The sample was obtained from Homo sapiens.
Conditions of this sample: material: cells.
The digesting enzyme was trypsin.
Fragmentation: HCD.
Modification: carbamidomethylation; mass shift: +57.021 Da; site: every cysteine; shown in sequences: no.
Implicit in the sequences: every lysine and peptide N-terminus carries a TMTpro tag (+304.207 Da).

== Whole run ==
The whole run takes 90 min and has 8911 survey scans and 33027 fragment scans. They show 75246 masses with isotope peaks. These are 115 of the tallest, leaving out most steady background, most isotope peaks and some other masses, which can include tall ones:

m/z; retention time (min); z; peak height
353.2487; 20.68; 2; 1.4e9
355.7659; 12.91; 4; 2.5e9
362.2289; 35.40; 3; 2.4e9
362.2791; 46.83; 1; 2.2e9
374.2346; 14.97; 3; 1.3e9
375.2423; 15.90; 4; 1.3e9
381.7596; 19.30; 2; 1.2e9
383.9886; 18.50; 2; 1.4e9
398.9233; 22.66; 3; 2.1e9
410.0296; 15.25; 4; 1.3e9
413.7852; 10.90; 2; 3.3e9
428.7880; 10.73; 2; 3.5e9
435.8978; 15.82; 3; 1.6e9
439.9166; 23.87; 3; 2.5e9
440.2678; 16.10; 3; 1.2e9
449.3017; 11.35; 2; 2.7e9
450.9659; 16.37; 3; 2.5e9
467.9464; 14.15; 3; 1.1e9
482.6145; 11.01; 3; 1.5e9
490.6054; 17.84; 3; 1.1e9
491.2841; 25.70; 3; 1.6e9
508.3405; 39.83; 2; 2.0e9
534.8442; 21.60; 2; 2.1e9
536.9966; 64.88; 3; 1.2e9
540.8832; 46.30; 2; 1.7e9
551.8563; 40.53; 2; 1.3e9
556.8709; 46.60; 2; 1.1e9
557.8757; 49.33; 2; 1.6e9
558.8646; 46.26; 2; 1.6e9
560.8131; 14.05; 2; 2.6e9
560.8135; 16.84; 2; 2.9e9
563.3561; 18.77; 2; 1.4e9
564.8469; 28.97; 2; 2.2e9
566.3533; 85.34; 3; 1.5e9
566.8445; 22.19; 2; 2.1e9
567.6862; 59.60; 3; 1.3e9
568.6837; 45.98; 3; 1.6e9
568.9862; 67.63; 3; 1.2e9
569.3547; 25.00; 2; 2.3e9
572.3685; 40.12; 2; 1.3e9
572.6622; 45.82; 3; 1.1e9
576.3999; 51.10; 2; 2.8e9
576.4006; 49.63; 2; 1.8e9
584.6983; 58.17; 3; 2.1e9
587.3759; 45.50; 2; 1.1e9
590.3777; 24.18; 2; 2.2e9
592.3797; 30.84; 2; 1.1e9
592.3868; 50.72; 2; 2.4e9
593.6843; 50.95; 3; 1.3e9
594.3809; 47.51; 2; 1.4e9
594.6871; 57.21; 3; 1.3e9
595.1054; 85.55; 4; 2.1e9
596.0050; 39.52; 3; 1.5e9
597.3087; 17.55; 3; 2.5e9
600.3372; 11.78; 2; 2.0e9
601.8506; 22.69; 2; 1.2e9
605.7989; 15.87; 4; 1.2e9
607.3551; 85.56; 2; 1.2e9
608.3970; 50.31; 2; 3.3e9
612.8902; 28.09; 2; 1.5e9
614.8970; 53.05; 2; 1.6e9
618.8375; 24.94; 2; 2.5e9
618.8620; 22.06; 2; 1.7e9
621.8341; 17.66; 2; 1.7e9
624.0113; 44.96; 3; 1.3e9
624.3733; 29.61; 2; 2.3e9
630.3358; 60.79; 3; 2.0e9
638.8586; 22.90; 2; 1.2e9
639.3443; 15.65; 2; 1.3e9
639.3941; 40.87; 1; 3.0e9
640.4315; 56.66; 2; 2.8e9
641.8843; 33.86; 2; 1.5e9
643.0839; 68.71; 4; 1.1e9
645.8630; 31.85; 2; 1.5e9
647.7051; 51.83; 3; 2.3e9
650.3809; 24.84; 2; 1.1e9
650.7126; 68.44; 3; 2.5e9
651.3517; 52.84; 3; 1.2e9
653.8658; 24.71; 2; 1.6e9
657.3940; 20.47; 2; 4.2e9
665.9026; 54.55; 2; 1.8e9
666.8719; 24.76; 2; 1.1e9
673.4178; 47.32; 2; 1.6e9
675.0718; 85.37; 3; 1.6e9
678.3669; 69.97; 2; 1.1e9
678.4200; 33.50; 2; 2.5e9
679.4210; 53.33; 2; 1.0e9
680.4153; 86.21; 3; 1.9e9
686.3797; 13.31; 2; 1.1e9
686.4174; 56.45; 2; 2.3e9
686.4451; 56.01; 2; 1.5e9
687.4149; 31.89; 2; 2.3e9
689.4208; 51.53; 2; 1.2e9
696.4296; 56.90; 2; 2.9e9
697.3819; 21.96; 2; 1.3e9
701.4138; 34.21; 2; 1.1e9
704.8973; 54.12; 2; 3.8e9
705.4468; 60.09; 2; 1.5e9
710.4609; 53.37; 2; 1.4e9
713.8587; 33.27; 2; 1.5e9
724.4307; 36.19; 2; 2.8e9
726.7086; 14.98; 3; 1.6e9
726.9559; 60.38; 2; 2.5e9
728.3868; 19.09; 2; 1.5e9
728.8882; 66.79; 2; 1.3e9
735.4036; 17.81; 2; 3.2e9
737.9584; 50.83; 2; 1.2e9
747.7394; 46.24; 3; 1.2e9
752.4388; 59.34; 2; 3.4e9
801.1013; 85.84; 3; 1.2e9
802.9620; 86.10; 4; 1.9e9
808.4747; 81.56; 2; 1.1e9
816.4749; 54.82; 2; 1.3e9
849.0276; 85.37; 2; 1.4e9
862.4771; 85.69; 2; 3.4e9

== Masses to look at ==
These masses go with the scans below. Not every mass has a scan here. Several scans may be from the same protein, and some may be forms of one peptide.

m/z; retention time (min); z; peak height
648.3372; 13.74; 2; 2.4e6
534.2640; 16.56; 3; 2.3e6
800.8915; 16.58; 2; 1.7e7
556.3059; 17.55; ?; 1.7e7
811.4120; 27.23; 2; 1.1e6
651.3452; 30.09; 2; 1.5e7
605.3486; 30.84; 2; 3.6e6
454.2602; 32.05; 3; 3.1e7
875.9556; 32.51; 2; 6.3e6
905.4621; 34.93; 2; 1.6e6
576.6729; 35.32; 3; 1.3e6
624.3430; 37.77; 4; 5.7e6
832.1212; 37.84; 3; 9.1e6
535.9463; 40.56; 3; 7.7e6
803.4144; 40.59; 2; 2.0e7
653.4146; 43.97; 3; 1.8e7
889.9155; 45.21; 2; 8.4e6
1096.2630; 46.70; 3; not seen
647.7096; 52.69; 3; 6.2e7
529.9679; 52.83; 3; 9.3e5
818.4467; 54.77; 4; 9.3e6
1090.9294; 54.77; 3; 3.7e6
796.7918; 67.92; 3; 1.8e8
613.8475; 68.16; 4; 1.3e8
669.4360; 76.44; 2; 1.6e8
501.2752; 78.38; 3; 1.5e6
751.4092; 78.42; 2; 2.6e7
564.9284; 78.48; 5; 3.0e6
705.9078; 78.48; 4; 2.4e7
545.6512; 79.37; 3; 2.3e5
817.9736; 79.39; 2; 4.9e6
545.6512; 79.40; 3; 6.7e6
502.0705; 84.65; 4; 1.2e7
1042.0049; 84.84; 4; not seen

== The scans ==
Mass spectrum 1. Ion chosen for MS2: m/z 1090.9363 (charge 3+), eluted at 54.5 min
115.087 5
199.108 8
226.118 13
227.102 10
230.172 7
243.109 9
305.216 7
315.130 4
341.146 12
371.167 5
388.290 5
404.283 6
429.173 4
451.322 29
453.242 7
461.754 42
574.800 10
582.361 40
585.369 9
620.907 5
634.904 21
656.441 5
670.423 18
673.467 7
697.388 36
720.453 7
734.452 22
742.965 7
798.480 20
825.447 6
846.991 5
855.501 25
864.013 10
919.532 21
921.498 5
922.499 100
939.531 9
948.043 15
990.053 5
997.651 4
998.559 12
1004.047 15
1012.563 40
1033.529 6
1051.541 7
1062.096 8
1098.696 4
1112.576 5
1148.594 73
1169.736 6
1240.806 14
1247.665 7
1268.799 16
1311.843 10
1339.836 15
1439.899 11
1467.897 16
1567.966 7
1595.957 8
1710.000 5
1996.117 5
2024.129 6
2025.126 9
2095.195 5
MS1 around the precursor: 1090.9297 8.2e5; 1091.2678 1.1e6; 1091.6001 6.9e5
Call: VLRPQVTAVAQQNQGEVPEPQDMK - 0.90
From: Cytoplasmic dynein 1 heavy chain 1 (DYNC1H1, Q14204)
Assignments:
451.32	y1
582.36	y2
697.39	y3
825.45	y4
922.50	y5
461.75	y5²⁺
1051.54	y6
1148.59	y7
574.80	y7²⁺
1247.67	y8
404.28	b1
673.47	b3
997.65	b6
1098.70	b7
1169.74	b8
585.37	b8²⁺
1268.80	b9
634.90	b9²⁺
1339.84	b10
670.42	b10²⁺
1467.90	b11
734.45	b11²⁺
1595.96	b12
798.48	b12²⁺
1710.00	b13
855.50	b13²⁺
919.53	b14²⁺
948.04	b15²⁺
2024.13	b16
1012.56	b16²⁺
1062.10	b17²⁺
453.24	y5-NH3²⁺
1033.53	y6-H2O
656.44	b3-NH3
846.99	b13-NH3²⁺
939.53	b15-NH3²⁺
1004.05	b16-NH3²⁺
1240.81	a9
1311.84	a10
1439.90	a11
1567.97	a12
1996.12	a16
199.11	internal-PE-CO
226.12	internal-PQ
227.10	internal-PE
243.11	internal-QN
315.13	internal-QGE
341.15	internal-PQD
371.17	internal-QQN
429.17	internal-NQGE
305.22	intact tag
2025.13	b16 M+1

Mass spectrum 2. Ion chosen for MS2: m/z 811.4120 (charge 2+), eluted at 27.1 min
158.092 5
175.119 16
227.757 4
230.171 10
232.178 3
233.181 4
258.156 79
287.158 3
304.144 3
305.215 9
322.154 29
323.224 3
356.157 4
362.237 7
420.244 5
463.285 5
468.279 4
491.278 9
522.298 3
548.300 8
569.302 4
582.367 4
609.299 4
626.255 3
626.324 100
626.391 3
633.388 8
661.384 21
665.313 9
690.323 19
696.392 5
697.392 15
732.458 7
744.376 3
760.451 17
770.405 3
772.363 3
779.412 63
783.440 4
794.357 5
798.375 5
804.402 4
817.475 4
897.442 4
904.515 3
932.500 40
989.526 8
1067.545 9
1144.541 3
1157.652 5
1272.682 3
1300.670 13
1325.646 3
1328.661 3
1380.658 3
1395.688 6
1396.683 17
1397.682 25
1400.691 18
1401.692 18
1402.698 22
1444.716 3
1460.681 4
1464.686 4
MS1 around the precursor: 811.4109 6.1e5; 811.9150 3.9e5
Call: GEGLVGDGPVDM[Oxidation]R - 0.99
From: Transcriptional repressor p66-alpha (GATAD2A, Q86YP4)
Assignments:
175.12	y1
322.15	y2
690.32	y6
362.24	b1
491.28	b2
548.30	b3
661.38	b4
760.45	b5
817.48	b6
932.50	b7
989.53	b8
1300.67	b11
158.09	y1-NH3
258.16	y2-CH4SO
304.14	y2-H2O
569.30	y5-CH4SO
626.32	y6-CH4SO
798.38	y8-CH4SO
897.44	y9-CH4SO
1067.55	y11-CH4SO
463.29	a2
633.39	a4
732.46	a5
1272.68	a11
779.41	precursor-CH4SO²⁺
305.22	intact tag

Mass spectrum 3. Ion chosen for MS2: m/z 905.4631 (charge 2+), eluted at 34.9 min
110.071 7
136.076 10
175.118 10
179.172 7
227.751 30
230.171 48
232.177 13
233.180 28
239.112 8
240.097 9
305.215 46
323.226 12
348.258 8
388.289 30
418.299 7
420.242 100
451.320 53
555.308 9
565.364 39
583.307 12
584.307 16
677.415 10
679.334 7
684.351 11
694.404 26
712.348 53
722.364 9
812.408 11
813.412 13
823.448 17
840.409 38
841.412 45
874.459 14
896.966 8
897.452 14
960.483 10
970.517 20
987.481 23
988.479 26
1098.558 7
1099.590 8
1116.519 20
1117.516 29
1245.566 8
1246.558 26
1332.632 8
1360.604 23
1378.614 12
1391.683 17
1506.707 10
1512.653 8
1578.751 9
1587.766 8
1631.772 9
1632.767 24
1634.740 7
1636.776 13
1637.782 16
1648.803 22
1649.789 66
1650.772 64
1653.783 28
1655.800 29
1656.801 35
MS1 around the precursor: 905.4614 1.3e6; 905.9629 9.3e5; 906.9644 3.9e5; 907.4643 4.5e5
Call: DYEQFEENK - 0.99
From: E3 ubiquitin-protein ligase MSL2 (MSL2, Q9HCI7)
Assignments:
451.32	y1
565.36	y2
694.40	y3
823.45	y4
970.52	y5
420.24	b1
583.31	b2
712.35	b3
840.41	b4
987.48	b5
1116.52	b6
1245.57	b7
555.31	a2
684.35	a3
812.41	a4
136.08	Imm-Y
305.22	intact tag
988.48	b5 M+1

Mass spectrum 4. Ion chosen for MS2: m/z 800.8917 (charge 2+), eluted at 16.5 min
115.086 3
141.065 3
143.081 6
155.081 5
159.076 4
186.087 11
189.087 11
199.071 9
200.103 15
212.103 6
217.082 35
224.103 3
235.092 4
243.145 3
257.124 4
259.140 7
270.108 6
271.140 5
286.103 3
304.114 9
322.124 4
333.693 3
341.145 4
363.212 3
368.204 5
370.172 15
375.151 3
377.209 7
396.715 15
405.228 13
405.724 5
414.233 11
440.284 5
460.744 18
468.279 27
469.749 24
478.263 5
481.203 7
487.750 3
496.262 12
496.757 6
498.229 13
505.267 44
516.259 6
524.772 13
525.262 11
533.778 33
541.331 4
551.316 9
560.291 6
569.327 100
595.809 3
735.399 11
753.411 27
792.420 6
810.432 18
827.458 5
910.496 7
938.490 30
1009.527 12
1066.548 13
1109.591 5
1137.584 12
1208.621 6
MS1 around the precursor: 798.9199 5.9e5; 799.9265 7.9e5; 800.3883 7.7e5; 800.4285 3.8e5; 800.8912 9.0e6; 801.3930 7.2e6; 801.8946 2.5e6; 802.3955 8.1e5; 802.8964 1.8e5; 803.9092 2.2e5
Call: YTPSGQAGAAASES - 0.99
From: Fructose-bisphosphate aldolase A (ALDOA, P04075)
Assignments:
235.09	y2
322.12	y3
468.28	b1
569.33	b2
753.41	b4
810.43	b5
938.49	b6
1009.53	b7
1066.55	b8
1137.58	b9
1208.62	b10
217.08	y2-H2O
304.11	y3-H2O
375.15	y4-H2O
551.32	b2-H2O
735.40	b4-H2O
792.42	b5-H2O
440.28	a1
541.33	a2
910.50	a6
1109.59	a9
115.09	internal-AA-CO
141.07	internal-AS-H2O
143.08	internal-AA
159.08	internal-AS
186.09	internal-GQ
200.10	internal-QA
257.12	internal-GQA
271.14	internal-AGAA
370.17	internal-PSGQ
498.23	internal-PSGQAG

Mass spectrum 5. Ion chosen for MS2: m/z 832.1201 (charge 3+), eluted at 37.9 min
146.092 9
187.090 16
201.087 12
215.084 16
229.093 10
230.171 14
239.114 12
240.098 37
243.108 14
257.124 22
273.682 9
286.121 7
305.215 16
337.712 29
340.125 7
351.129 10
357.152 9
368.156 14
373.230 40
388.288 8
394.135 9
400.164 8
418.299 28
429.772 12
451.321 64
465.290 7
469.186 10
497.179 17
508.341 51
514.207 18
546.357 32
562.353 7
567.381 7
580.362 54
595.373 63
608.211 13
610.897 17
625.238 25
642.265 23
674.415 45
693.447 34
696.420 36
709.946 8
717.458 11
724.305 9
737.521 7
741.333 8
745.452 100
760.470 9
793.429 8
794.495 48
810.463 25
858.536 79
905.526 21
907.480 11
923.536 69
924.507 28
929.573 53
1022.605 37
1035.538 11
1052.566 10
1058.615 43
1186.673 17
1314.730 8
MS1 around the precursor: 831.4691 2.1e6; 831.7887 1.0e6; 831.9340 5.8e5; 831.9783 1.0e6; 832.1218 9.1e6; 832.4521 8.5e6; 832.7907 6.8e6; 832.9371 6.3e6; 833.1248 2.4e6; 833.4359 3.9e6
Call: LQQALAEQQQQNNTSGK - 0.99
From: Mediator of RNA polymerase II transcription subunit 31 (MED31, Q9Y3C7)
Assignments:
451.32	y1
508.34	y2
595.37	y3
696.42	y4
810.46	y5
924.51	y6
1052.57	y7
418.30	b1
546.36	b2
674.42	b3
745.45	b4
858.54	b5
929.57	b6
1058.62	b7
1186.67	b8
1314.73	b9
907.48	y6-NH3
1035.54	y7-NH3
717.46	a4
201.09	internal-AE
229.09	internal-NN
243.11	internal-QN
257.12	internal-QQ
357.15	internal-QNN
305.22	intact tag

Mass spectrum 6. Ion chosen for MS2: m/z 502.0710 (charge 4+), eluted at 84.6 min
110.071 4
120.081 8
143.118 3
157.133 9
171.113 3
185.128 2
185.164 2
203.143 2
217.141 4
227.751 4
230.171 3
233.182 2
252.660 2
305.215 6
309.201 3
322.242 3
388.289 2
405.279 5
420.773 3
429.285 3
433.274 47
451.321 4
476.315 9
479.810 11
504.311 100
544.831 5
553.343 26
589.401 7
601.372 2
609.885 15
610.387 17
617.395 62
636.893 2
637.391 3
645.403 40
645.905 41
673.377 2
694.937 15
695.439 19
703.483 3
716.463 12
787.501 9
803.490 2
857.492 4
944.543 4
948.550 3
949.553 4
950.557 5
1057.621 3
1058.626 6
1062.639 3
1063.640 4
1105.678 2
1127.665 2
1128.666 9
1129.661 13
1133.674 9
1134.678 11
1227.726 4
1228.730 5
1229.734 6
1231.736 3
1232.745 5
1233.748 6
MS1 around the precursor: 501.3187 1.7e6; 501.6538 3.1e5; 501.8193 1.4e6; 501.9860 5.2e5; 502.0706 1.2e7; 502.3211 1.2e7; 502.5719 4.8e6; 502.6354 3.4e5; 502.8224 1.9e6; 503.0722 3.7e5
Call: QALVAIFTHLRK - 0.99
From: Cytoplasmic dynein 1 heavy chain 1 (DYNC1H1, Q14204)
Assignments:
451.32	y1
203.14	y2³⁺
429.29	y4²⁺
479.81	y5²⁺
1105.68	y6
553.34	y6²⁺
609.89	y7²⁺
645.40	y8²⁺
694.94	y9²⁺
433.27	b1
504.31	b2
617.40	b3
716.46	b4
787.50	b5
703.48	y3-NH3
420.77	y4-NH3²⁺
544.83	y6-NH3²⁺
601.37	y7-NH3²⁺
636.89	y8-NH3²⁺
405.28	a1
476.32	a2
589.40	a3
143.12	internal-VA-CO
157.13	internal-AL-CO
171.11	internal-VA
185.13	internal-AL
110.07	Imm-H
120.08	Imm-F
305.22	intact tag
610.39	y7²⁺ M+1
637.39	y8-NH3²⁺ M+1
645.91	y8²⁺ M+1
695.44	y9²⁺ M+1

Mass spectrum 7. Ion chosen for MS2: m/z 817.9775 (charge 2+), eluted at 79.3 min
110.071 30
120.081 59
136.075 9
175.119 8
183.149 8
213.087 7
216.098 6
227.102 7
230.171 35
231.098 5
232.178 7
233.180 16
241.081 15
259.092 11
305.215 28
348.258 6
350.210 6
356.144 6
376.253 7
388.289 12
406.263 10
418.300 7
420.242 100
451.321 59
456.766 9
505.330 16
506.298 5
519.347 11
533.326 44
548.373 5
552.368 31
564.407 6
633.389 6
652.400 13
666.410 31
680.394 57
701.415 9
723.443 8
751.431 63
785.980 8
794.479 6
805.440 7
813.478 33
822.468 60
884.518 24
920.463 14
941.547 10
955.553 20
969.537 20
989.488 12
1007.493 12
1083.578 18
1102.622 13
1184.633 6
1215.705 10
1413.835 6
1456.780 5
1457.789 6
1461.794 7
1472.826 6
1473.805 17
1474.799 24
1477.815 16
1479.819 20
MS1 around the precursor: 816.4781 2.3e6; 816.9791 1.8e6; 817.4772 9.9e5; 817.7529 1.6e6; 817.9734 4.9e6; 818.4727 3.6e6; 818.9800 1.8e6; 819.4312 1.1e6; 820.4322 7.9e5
Call: DIFAAFNTK - 0.99
From: Cytochrome c oxidase assembly protein COX18, mitochondrial (COX18, Q8N8Q8)
Assignments:
451.32	y1
552.37	y2
666.41	y3
813.48	y4
884.52	y5
955.55	y6
1102.62	y7
1215.71	y8
420.24	b1
533.33	b2
680.39	b3
751.43	b4
822.47	b5
969.54	b6
1083.58	b7
1184.63	b8
505.33	a2
652.40	a3
794.48	a5
941.55	a6
216.10	internal-NT
120.08	Imm-F
305.22	intact tag

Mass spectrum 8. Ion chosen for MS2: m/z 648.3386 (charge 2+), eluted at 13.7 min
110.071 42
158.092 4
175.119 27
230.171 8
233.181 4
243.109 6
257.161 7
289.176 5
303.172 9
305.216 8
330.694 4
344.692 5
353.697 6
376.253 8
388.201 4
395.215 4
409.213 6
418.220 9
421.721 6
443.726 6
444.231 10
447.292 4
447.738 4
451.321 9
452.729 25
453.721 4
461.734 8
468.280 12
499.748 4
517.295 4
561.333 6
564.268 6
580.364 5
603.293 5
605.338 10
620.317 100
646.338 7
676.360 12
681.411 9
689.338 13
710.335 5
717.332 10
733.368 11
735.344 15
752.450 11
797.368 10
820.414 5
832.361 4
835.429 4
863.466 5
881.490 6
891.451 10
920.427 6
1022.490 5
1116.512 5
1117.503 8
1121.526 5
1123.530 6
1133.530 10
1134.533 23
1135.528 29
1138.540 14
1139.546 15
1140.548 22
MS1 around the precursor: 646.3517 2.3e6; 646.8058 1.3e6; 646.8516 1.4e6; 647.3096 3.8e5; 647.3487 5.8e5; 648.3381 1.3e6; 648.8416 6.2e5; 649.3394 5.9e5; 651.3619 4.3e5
Call: AANN[Deamidated]GSAMVR - 0.99
From: Enhancer of mRNA-decapping protein 4 (EDC4, Q6P2E9)
Assignments:
175.12	y1
620.32	y6
735.34	y7
920.43	y9
376.25	b1
447.29	b2
561.33	b3
676.36	b4
820.41	b6
891.45	b7
1022.49	b8
158.09	y1-NH3
257.16	y2-NH3
388.20	y3-NH3
603.29	y6-NH3
717.33	y7-H2O
832.36	y8-NH3
305.22	intact tag

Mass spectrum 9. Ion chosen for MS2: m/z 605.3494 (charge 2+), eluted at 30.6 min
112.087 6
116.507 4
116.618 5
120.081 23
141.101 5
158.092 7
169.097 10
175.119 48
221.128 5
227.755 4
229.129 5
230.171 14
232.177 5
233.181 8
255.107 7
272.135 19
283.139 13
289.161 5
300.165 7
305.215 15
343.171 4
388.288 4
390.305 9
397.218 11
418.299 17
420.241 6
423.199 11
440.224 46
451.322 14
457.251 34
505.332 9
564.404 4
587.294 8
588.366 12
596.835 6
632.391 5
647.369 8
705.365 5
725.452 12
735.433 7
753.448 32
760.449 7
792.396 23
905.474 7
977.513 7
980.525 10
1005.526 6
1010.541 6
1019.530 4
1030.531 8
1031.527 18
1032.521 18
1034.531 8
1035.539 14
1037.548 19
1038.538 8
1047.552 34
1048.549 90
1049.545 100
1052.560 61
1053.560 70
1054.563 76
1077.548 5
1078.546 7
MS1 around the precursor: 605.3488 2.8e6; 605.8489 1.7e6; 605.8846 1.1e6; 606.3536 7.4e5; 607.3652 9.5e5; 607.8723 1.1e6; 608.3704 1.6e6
Call: LSTFPANR - 0.95
From: Ubiquitin-conjugating enzyme E2 variant 3 (UEVLD, Q8IX04)
Assignments:
175.12	y1
289.16	y2
457.25	y4
229.13	y4²⁺
705.37	y6
792.40	y7
418.30	b1
505.33	b2
753.45	b4
158.09	y1-NH3
272.14	y2-NH3
343.17	y3-NH3
440.22	y4-NH3
587.29	y5-NH3
588.37	b3-H2O
735.43	b4-H2O
390.31	a1
725.45	a4
596.84	precursor-NH3²⁺
283.14	internal-PAN
112.09	Imm-R-NH3
120.08	Imm-F
305.22	intact tag

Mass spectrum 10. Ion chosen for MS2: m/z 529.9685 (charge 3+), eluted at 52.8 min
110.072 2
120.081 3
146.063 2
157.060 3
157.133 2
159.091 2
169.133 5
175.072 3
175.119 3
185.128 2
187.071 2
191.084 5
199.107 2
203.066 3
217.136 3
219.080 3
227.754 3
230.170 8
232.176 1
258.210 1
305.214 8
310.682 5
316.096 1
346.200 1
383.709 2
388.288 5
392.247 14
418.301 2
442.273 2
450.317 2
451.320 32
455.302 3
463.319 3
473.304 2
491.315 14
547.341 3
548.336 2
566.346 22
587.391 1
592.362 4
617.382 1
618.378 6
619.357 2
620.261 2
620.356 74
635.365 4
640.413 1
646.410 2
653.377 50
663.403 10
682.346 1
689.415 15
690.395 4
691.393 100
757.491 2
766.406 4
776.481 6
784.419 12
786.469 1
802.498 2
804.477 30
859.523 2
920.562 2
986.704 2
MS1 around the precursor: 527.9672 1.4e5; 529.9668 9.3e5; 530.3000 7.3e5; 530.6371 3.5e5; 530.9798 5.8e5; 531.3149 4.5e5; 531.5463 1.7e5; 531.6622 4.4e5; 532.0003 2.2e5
Call: SVEALMSDK - 0.99
From: Homeobox protein MSX-2 (MSX2, P35548)
Assignments:
451.32	y1
566.35	y2
653.38	y3
784.42	y4
392.25	b1
491.32	b2
620.36	b3
691.39	b4
804.48	b5
548.34	y2-H2O
635.37	y3-H2O
766.41	y4-H2O
383.71	y4-H2O²⁺
473.30	b2-H2O
786.47	b5-H2O
463.32	a2
592.36	a3
663.40	a4
776.48	a5
157.13	internal-AL-CO
175.07	internal-SD-CO
185.13	internal-AL
191.08	internal-MS-CO
203.07	internal-SD
219.08	internal-MS
305.21	intact tag

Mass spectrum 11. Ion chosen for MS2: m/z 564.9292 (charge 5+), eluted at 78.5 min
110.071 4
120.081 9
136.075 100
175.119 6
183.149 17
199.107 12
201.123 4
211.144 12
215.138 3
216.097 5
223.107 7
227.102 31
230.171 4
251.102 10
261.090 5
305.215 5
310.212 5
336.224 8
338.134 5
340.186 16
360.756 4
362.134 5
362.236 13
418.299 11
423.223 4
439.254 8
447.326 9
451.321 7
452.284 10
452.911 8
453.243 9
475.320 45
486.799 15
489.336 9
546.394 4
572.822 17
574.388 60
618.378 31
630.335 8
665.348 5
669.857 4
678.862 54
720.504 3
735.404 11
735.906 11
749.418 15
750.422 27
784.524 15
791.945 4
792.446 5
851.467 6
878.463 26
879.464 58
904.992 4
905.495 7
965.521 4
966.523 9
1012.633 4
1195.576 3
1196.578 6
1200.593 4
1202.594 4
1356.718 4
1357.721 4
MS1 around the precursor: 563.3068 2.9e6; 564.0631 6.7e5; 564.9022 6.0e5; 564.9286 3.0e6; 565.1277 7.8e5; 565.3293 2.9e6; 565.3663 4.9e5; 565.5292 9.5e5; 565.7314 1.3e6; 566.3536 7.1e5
Call: GIVPIVEPEILPDGDHDLKR - 0.99
From: Fructose-bisphosphate aldolase A (ALDOA, P04075) (or a close relative)
Assignments:
175.12	y1
720.50	y3
360.76	y3²⁺
486.80	y5²⁺
572.82	y7²⁺
630.34	y8²⁺
1356.72	y9
678.86	y9²⁺
452.91	y9³⁺
735.40	y10²⁺
791.95	y11²⁺
904.99	y13²⁺
362.24	b1
475.32	b2
574.39	b3
784.52	b5
1012.63	b7
669.86	y9-H2O²⁺
447.33	a2
546.39	a3
310.21	internal-IVP
340.19	internal-PEI
439.25	internal-PIVE
665.35	internal-PIVEPE
110.07	Imm-H
305.22	intact tag
453.24	y9³⁺ M+1
735.91	y10²⁺ M+1
792.45	y11²⁺ M+1
905.50	y13²⁺ M+1
1357.72	y9 M+1

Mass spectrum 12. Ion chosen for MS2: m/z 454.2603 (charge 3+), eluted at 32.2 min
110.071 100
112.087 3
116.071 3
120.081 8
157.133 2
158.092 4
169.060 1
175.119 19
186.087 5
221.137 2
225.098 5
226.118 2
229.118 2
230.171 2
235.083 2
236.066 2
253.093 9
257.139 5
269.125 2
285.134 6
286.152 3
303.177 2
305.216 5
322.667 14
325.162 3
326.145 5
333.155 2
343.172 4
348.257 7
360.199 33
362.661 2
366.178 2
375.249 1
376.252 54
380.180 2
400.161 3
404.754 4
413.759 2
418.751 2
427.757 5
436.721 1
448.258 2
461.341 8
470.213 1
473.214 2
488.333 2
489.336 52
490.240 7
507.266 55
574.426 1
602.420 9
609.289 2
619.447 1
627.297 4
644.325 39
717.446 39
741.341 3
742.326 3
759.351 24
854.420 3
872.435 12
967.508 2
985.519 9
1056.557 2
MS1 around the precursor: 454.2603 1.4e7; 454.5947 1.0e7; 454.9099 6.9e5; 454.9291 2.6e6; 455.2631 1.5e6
Call: AIIDHFGQR - 0.99
From: Rab proteins geranylgeranyltransferase component A 2 (CHML, P26374)
Assignments:
175.12	y1
303.18	y2
360.20	y3
507.27	y4
644.33	y5
322.67	y5²⁺
759.35	y6
380.18	y6²⁺
872.44	y7
436.72	y7²⁺
985.52	y8
376.25	b1
489.34	b2
602.42	b3
717.45	b4
427.76	b5²⁺
158.09	y1-NH3
286.15	y2-NH3
343.17	y3-NH3
490.24	y4-NH3
627.30	y5-NH3
741.34	y6-H2O
742.33	y6-NH3
854.42	y7-H2O
967.51	y8-H2O
418.75	b5-H2O²⁺
348.26	a1
461.34	a2
574.43	a3
448.26	precursor-H2O³⁺
186.09	internal-GQ
225.10	internal-DH-CO
229.12	internal-ID
253.09	internal-DH
257.14	internal-HF-CO
285.13	internal-HF
333.16	internal-FGQ
366.18	internal-IDH
400.16	internal-DHF
470.21	internal-HFGQ
110.07	Imm-H
112.09	Imm-R-NH3
120.08	Imm-F
305.22	intact tag

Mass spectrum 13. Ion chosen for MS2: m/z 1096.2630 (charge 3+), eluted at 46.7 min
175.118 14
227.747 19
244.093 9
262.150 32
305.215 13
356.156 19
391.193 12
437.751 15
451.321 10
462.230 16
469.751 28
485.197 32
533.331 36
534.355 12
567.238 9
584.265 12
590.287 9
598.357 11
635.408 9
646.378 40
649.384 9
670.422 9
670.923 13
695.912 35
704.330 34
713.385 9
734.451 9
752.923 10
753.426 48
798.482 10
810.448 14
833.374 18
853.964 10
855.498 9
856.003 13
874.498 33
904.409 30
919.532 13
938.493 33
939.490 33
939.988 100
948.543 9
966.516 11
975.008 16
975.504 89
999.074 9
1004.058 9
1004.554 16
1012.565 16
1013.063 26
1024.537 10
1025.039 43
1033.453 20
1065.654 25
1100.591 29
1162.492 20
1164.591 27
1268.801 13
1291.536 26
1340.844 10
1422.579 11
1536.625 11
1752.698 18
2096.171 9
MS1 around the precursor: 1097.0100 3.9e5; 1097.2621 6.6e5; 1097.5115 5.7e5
Relative to scan 1, this peptide measures about 15.98 Da heavier. Shared peaks include that scan's b9, b10²⁺, b11²⁺, b12²⁺, b13²⁺, b14²⁺, b16²⁺ and y1. Shifted by that mass, divided by the ion's charge: scan 1's y3 to 713.39, y5 to 938.49, y5²⁺ to 469.75, y7 to 1164.59.
Call: VLRPQVTAVAQQNQGEVPEPQDM[Oxidation]K - 0.99
From: Cytoplasmic dynein 1 heavy chain 1 (DYNC1H1, Q14204)
Assignments:
451.32	y1
598.36	y2
713.39	y3
938.49	y5
469.75	y5²⁺
1164.59	y7
1268.80	b9
670.42	b10²⁺
734.45	b11²⁺
798.48	b12²⁺
855.50	b13²⁺
919.53	b14²⁺
1012.57	b16²⁺
534.36	y2-CH4SO
649.38	y3-CH4SO
874.50	y5-CH4SO
437.75	y5-CH4SO²⁺
1100.59	y7-CH4SO
1004.06	b16-NH3²⁺
305.22	intact tag
670.92	b10²⁺ M+1
856.00	b13²⁺ M+1
939.49	y5 M+1
1004.55	b16-NH3²⁺ M+1
1013.06	b16²⁺ M+1

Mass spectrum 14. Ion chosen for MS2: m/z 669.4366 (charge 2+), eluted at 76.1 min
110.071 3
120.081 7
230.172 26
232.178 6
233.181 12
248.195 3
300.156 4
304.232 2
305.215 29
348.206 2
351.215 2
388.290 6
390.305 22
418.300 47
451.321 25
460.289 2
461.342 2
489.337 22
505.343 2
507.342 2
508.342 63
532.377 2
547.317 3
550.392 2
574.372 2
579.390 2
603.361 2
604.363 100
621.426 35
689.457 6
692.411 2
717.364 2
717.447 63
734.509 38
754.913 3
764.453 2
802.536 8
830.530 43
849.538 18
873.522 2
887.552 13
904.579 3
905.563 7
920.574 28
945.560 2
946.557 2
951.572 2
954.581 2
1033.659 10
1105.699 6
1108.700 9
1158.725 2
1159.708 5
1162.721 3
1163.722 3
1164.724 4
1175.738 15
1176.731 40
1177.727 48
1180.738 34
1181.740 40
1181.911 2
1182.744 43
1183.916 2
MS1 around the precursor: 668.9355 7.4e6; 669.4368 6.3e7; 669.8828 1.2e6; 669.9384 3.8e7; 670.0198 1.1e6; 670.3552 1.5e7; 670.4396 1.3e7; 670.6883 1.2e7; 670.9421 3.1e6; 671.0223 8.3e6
Call: LADLLGK - 0.99
From: Cytoplasmic dynein 1 heavy chain 1 (DYNC1H1, Q14204)
Assignments:
451.32	y1
508.34	y2
621.43	y3
734.51	y4
849.54	y5
920.57	y6
418.30	b1
489.34	b2
604.36	b3
717.45	b4
830.53	b5
887.55	b6
390.31	a1
461.34	a2
689.46	a4
802.54	a5
300.16	internal-ADL
305.22	intact tag

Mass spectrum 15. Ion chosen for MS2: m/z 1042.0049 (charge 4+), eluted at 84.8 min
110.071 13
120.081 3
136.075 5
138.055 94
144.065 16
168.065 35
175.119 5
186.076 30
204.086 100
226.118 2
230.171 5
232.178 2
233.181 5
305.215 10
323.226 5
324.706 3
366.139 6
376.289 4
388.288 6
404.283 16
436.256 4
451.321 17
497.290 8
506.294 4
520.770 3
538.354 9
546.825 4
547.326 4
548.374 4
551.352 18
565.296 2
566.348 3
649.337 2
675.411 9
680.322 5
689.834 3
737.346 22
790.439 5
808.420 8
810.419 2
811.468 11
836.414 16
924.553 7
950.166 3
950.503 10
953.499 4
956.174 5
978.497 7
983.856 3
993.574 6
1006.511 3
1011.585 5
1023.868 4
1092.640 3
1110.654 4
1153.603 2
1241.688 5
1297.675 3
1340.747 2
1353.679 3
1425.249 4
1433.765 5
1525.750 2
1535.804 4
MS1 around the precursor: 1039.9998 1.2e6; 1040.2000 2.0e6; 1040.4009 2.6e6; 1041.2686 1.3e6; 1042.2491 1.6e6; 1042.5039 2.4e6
Call: no reliable match

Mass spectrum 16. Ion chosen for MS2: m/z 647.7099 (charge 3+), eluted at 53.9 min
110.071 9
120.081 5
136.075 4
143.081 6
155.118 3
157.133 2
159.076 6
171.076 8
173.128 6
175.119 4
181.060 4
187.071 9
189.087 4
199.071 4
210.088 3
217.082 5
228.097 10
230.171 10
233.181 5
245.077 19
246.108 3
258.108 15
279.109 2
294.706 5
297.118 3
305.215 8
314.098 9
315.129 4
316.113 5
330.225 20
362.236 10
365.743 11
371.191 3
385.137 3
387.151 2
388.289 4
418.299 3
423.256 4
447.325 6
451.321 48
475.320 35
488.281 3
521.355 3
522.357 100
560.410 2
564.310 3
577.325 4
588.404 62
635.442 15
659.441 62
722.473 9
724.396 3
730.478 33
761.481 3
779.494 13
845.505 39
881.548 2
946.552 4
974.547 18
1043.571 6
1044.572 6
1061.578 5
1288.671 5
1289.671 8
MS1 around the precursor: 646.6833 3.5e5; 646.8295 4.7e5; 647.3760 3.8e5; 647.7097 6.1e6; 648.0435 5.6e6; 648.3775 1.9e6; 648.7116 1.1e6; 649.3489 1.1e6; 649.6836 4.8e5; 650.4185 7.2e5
Call: GILAADESTGSIAK - 0.99
From: Fructose-bisphosphate aldolase A (ALDOA, P04075)
Assignments:
451.32	y1
522.36	y2
635.44	y3
722.47	y4
779.49	y5
362.24	b1
475.32	b2
588.40	b3
659.44	b4
730.48	b5
845.51	b6
974.55	b7
1061.58	b8
761.48	y5-H2O
1043.57	b8-H2O
1288.67	b11-H2O
447.33	a2
560.41	a3
946.55	a7
143.08	internal-AA
159.08	internal-TG
171.08	internal-ST-H2O
187.07	internal-AD
189.09	internal-ST
199.07	internal-ES-H2O
217.08	internal-ES
228.10	internal-STG-H2O
245.08	internal-DE
246.11	internal-STG
258.11	internal-AAD
316.11	internal-ADE
371.19	internal-LAAD
387.15	internal-AADE
305.22	intact tag
1044.57	b8-H2O M+1

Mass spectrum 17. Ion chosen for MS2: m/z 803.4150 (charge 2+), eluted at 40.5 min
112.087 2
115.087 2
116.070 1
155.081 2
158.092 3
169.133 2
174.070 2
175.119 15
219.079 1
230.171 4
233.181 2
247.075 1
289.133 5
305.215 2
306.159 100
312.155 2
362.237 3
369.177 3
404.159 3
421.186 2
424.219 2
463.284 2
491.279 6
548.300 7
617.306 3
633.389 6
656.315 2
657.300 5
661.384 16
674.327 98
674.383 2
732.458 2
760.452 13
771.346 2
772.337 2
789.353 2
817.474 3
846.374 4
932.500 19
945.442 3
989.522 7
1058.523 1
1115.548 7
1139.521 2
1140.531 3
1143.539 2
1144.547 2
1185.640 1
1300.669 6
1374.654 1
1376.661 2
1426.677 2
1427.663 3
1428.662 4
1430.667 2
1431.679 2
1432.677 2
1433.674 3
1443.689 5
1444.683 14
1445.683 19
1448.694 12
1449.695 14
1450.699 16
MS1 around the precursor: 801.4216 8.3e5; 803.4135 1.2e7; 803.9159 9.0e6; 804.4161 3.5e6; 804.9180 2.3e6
Compared with scan 2, this peptide measures about 15.99 Da lighter. Shared peaks include that scan's b3, b4, b5, b6, b7, b8, b11 and y1. Moved by the same mass: scan 2's y2 to 306.16, y6 to 674.33.
Call: GEGLVGDGPVDMR - 0.99
From: Transcriptional repressor p66-alpha (GATAD2A, Q86YP4)
Assignments:
175.12	y1
306.16	y2
421.19	y3
617.31	y5
674.33	y6
789.35	y7
846.37	y8
945.44	y9
1058.52	y10
1115.55	y11
362.24	b1
491.28	b2
548.30	b3
661.38	b4
760.45	b5
817.47	b6
932.50	b7
989.52	b8
1185.64	b10
1300.67	b11
158.09	y1-NH3
289.13	y2-NH3
404.16	y3-NH3
656.32	y6-H2O
657.30	y6-NH3
771.35	y7-H2O
772.34	y7-NH3
463.28	a2
633.39	a4
732.46	a5
155.08	internal-GP
219.08	internal-DM-CO
247.08	internal-DM
312.16	internal-PVD
369.18	internal-DGPV
112.09	Imm-R-NH3
305.22	intact tag

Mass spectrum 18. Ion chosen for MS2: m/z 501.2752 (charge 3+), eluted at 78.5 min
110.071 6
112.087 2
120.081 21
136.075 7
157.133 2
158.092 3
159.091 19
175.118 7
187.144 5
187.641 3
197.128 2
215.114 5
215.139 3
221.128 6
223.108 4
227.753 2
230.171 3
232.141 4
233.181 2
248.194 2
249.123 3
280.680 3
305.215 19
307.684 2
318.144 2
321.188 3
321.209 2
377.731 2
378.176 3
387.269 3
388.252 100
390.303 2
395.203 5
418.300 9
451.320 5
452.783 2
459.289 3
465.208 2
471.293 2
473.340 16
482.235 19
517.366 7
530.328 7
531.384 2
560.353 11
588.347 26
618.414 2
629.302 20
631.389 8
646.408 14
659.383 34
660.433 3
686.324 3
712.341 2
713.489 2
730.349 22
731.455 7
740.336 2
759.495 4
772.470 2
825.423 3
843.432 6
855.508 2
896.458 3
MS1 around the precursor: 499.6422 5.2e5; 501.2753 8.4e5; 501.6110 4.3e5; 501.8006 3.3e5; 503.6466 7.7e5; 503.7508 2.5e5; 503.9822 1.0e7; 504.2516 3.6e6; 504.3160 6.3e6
Call: PWALTFSYGR - 0.99
From: Fructose-bisphosphate aldolase A (ALDOA, P04075) (or a close relative)
Assignments:
175.12	y1
232.14	y2
395.20	y3
482.24	y4
629.30	y5
730.35	y6
843.43	y7
588.35	b2
659.38	b3
772.47	b4
158.09	y1-NH3
215.11	y2-NH3
378.18	y3-NH3
465.21	y4-NH3
712.34	y6-H2O
825.42	y7-H2O
896.46	y8-H2O
855.51	b5-H2O
560.35	a2
631.39	a3
187.14	internal-LT-CO
197.13	internal-LT-H2O
215.14	internal-LT
221.13	internal-TF-CO
249.12	internal-TF
112.09	Imm-R-NH3
120.08	Imm-F
136.08	Imm-Y
159.09	Imm-W
305.22	intact tag

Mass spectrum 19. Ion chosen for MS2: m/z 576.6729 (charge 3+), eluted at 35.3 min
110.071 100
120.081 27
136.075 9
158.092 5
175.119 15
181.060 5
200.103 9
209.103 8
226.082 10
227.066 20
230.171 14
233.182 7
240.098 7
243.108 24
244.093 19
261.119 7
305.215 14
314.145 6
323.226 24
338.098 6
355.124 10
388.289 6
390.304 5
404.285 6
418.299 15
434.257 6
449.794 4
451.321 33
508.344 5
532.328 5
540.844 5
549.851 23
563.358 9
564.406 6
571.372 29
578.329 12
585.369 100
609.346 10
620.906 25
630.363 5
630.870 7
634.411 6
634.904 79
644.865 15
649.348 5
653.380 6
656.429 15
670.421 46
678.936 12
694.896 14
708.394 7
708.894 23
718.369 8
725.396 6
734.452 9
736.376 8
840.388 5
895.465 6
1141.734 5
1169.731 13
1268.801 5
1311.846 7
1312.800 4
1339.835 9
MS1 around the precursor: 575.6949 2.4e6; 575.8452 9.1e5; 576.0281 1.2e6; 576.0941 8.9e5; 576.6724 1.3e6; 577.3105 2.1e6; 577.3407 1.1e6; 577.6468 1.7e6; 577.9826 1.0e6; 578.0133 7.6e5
Relative to scan 1, this peptide measures about 1542.79 Da lighter. Shared peaks include that scan's b1, b8, b8²⁺, b9, b9²⁺, b10, b10²⁺ and b11²⁺.
Call: VLRPQVTAVAQQN - 0.99
From: Cytoplasmic dynein 1 heavy chain 1 (DYNC1H1, Q14204)
Assignments:
261.12	y2
404.29	b1
449.79	b5²⁺
549.85	b7²⁺
1169.73	b8
585.37	b8²⁺
1268.80	b9
634.90	b9²⁺
1339.84	b10
670.42	b10²⁺
734.45	b11²⁺
243.11	y2-H2O
244.09	y2-NH3
540.84	b7-H2O²⁺
1141.73	a8
1311.85	a10
305.22	intact tag

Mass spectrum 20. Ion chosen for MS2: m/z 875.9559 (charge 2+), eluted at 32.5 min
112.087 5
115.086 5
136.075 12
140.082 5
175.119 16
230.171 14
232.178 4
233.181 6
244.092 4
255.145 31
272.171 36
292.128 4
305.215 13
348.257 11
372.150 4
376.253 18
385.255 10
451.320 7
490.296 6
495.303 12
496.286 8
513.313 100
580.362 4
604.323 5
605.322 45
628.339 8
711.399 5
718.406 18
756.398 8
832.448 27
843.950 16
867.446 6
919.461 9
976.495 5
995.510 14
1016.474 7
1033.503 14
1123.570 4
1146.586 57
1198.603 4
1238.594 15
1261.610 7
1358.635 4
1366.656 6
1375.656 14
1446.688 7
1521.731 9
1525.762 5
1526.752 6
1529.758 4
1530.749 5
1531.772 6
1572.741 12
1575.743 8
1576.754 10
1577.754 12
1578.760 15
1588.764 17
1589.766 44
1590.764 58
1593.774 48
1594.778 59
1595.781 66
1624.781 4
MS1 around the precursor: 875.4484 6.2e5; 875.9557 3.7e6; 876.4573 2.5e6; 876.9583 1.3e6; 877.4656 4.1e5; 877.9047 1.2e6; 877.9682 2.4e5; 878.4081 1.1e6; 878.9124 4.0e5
Call: ANDINYQDQIPR - 0.99
From: Protein fem-1 homolog B (FEM1B, Q9UK73)
Assignments:
175.12	y1
272.17	y2
385.26	y3
513.31	y4
628.34	y5
756.40	y6
919.46	y7
1033.50	y8
1146.59	y9
1261.61	y10
1375.66	y11
376.25	b1
490.30	b2
605.32	b3
718.41	b4
832.45	b5
995.51	b6
1123.57	b7
1238.59	b8
1366.66	b9
255.15	y2-NH3
495.30	y4-H2O
496.29	y4-NH3
1016.47	y8-NH3
1358.64	y11-NH3
348.26	a1
867.45	precursor-NH3²⁺
244.09	internal-QD
292.13	internal-YQ
372.15	internal-QDQ
112.09	Imm-R-NH3
136.08	Imm-Y
305.22	intact tag

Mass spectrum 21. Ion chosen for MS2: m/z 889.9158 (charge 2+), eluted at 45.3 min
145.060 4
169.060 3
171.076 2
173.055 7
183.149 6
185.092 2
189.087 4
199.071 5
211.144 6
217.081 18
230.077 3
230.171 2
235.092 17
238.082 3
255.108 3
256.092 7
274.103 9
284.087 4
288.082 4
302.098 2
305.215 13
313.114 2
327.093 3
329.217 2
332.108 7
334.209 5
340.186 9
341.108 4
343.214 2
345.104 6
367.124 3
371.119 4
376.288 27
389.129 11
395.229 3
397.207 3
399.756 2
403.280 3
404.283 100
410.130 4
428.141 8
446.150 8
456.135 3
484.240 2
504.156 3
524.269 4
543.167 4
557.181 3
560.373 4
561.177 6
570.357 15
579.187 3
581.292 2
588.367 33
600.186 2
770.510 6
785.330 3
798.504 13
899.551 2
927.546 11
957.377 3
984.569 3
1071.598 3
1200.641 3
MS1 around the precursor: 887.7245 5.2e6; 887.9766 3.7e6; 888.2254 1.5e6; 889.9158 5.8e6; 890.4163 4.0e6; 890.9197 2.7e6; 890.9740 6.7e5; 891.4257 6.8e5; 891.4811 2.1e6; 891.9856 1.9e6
Call: VPSPLEGSEGDGDTD - 0.99
From: Pseudouridylate synthase 1 homolog (PUS1, Q9Y606)
Assignments:
235.09	y2
579.19	y6
404.28	b1
588.37	b3
798.50	b5
927.55	b6
984.57	b7
1071.60	b8
1200.64	b9
217.08	y2-H2O
332.11	y3-H2O
389.13	y4-H2O
504.16	y5-H2O
561.18	y6-H2O
570.36	b3-H2O
376.29	a1
560.37	a3
770.51	a5
899.55	a6
145.06	internal-GS
173.06	internal-GD
183.15	internal-PL-CO
185.09	internal-PS
211.14	internal-PL
230.08	internal-GDG
256.09	internal-EGS-H2O
274.10	internal-EGS
284.09	internal-EGD-H2O
288.08	internal-DGD
302.10	internal-EGD
340.19	internal-PLE
345.10	internal-GDGD
395.23	internal-PSPL
397.21	internal-PLEG
484.24	internal-PLEGS
524.27	internal-PSPLE
581.29	internal-PSPLEG
305.22	intact tag

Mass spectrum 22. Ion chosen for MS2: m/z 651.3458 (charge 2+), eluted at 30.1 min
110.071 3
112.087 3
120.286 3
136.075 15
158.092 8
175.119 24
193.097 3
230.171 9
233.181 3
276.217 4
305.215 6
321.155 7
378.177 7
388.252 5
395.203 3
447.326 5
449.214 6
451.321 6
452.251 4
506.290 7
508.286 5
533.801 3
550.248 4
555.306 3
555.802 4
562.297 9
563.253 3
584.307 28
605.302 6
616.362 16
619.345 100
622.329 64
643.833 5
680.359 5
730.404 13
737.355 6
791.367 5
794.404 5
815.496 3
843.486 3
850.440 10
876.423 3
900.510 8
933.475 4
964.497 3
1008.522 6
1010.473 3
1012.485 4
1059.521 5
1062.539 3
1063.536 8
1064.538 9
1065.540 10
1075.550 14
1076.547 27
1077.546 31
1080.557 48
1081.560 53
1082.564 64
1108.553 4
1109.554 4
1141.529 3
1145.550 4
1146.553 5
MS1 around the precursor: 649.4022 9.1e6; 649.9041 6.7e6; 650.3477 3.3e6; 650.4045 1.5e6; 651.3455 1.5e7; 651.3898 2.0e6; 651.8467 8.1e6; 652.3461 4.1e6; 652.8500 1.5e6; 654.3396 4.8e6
Call: M[Oxidation]LDNLGYR - 0.99
From: Beta-adducin (ADD2, P35612) (or a close relative)
Assignments:
175.12	y1
395.20	y3
508.29	y4
622.33	y5
737.36	y6
850.44	y7
452.25	b1
680.36	b3
794.40	b4
158.09	y1-NH3
321.16	y2-NH3
378.18	y3-NH3
605.30	y5-NH3
616.36	b3-CH4SO
730.40	b4-CH4SO
843.49	b5-CH4SO
900.51	b6-CH4SO
1109.55	b7-H2O
619.35	precursor-CH4SO²⁺
112.09	Imm-R-NH3
136.08	Imm-Y
305.22	intact tag

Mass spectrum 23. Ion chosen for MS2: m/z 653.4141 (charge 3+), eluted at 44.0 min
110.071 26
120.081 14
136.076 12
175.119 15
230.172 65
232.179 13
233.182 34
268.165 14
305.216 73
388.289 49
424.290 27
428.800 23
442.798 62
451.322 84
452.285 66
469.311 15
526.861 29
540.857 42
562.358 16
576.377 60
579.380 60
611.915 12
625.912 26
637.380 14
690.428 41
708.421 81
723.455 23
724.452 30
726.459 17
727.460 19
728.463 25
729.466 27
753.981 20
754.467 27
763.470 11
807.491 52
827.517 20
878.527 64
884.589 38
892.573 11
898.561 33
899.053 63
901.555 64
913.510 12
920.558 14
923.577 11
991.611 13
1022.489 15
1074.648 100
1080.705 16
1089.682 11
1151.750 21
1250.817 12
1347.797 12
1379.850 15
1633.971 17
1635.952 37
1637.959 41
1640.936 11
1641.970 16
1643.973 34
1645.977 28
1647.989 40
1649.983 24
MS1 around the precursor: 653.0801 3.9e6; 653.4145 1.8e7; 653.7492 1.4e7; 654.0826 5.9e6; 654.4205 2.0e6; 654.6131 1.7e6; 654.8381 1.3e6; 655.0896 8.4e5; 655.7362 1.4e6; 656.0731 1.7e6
Call: FKPVAVEQK - 0.99
From: Spindle and kinetochore-associated protein 2 (SKA2, Q8WVK7)
Assignments:
451.32	y1
579.38	y2
708.42	y3
807.49	y4
878.53	y5
1074.65	y7
753.98	y8²⁺
452.29	b1
884.59	b2
442.80	b2²⁺
1080.71	b4
540.86	b4²⁺
1151.75	b5
576.38	b5²⁺
1250.82	b6
625.91	b6²⁺
1379.85	b7
690.43	b7²⁺
754.47	b8²⁺
562.36	y2-NH3
424.29	a1
268.17	internal-PVA
120.08	Imm-F
305.22	intact tag

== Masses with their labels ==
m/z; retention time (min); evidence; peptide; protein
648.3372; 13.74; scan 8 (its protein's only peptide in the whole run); AANN[Deamidated]GSAMVR; EDC4 (rests on one peptide)
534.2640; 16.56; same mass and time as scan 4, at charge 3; YTPSGQAGAAASES; ALDOA
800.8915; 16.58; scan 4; YTPSGQAGAAASES; ALDOA
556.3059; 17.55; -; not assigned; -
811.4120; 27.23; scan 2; GEGLVGDGPVDM[Oxidation]R; GATAD2A
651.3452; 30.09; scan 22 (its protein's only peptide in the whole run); M[Oxidation]LDNLGYR; ADD2 (or a close relative) (rests on one peptide)
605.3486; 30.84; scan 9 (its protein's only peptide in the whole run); LSTFPANR; UEVLD (rests on one peptide)
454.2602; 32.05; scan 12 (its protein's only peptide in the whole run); AIIDHFGQR; CHML (rests on one peptide)
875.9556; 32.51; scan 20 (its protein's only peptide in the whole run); ANDINYQDQIPR; FEM1B (rests on one peptide)
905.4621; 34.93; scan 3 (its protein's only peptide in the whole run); DYEQFEENK; MSL2 (rests on one peptide)
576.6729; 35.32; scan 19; VLRPQVTAVAQQN; DYNC1H1
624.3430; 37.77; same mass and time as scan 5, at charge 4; LQQALAEQQQQNNTSGK; MED31
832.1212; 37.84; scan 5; LQQALAEQQQQNNTSGK; MED31
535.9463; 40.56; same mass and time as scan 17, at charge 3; GEGLVGDGPVDMR; GATAD2A
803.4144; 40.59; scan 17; GEGLVGDGPVDMR; GATAD2A
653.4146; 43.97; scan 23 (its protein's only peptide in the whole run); FKPVAVEQK; SKA2 (rests on one peptide)
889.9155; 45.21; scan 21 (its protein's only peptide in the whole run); VPSPLEGSEGDGDTD; PUS1 (rests on one peptide)
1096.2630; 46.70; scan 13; VLRPQVTAVAQQNQGEVPEPQDM[Oxidation]K; DYNC1H1
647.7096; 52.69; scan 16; GILAADESTGSIAK; ALDOA
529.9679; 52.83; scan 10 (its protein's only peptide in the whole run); SVEALMSDK; MSX2 (rests on one peptide)
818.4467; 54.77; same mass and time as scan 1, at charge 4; VLRPQVTAVAQQNQGEVPEPQDMK; DYNC1H1
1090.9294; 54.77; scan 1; VLRPQVTAVAQQNQGEVPEPQDMK; DYNC1H1
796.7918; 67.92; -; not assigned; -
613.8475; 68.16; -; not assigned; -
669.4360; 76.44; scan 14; LADLLGK; DYNC1H1
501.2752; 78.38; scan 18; PWALTFSYGR; ALDOA (or a close relative)
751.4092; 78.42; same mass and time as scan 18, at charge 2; PWALTFSYGR; ALDOA (or a close relative)
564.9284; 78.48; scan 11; GIVPIVEPEILPDGDHDLKR; ALDOA (or a close relative)
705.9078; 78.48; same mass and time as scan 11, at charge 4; GIVPIVEPEILPDGDHDLKR; ALDOA (or a close relative)
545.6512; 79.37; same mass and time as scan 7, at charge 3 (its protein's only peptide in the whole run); DIFAAFNTK; COX18 (rests on one peptide)
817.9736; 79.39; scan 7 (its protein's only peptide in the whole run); DIFAAFNTK; COX18 (rests on one peptide)
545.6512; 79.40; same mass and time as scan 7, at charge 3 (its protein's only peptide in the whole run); DIFAAFNTK; COX18 (rests on one peptide)
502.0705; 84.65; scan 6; QALVAIFTHLRK; DYNC1H1
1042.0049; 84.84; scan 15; not assigned; -

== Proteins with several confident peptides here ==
- Scans 1, 6, 13, 14 and 19: 4 peptides of Cytoplasmic dynein 1 heavy chain 1 (DYNC1H1, Q14204). These scans cover residues 355-366, 483-506 and 1604-1610 of its 4646 residues.
- Scans 4, 11, 16 and 18: 4 peptides of Fructose-bisphosphate aldolase A (ALDOA, P04075). These scans cover residues 29-42, 182-201, 295-304 and 343-356 of its 364 residues. 2 of the peptides could also come from a close relative.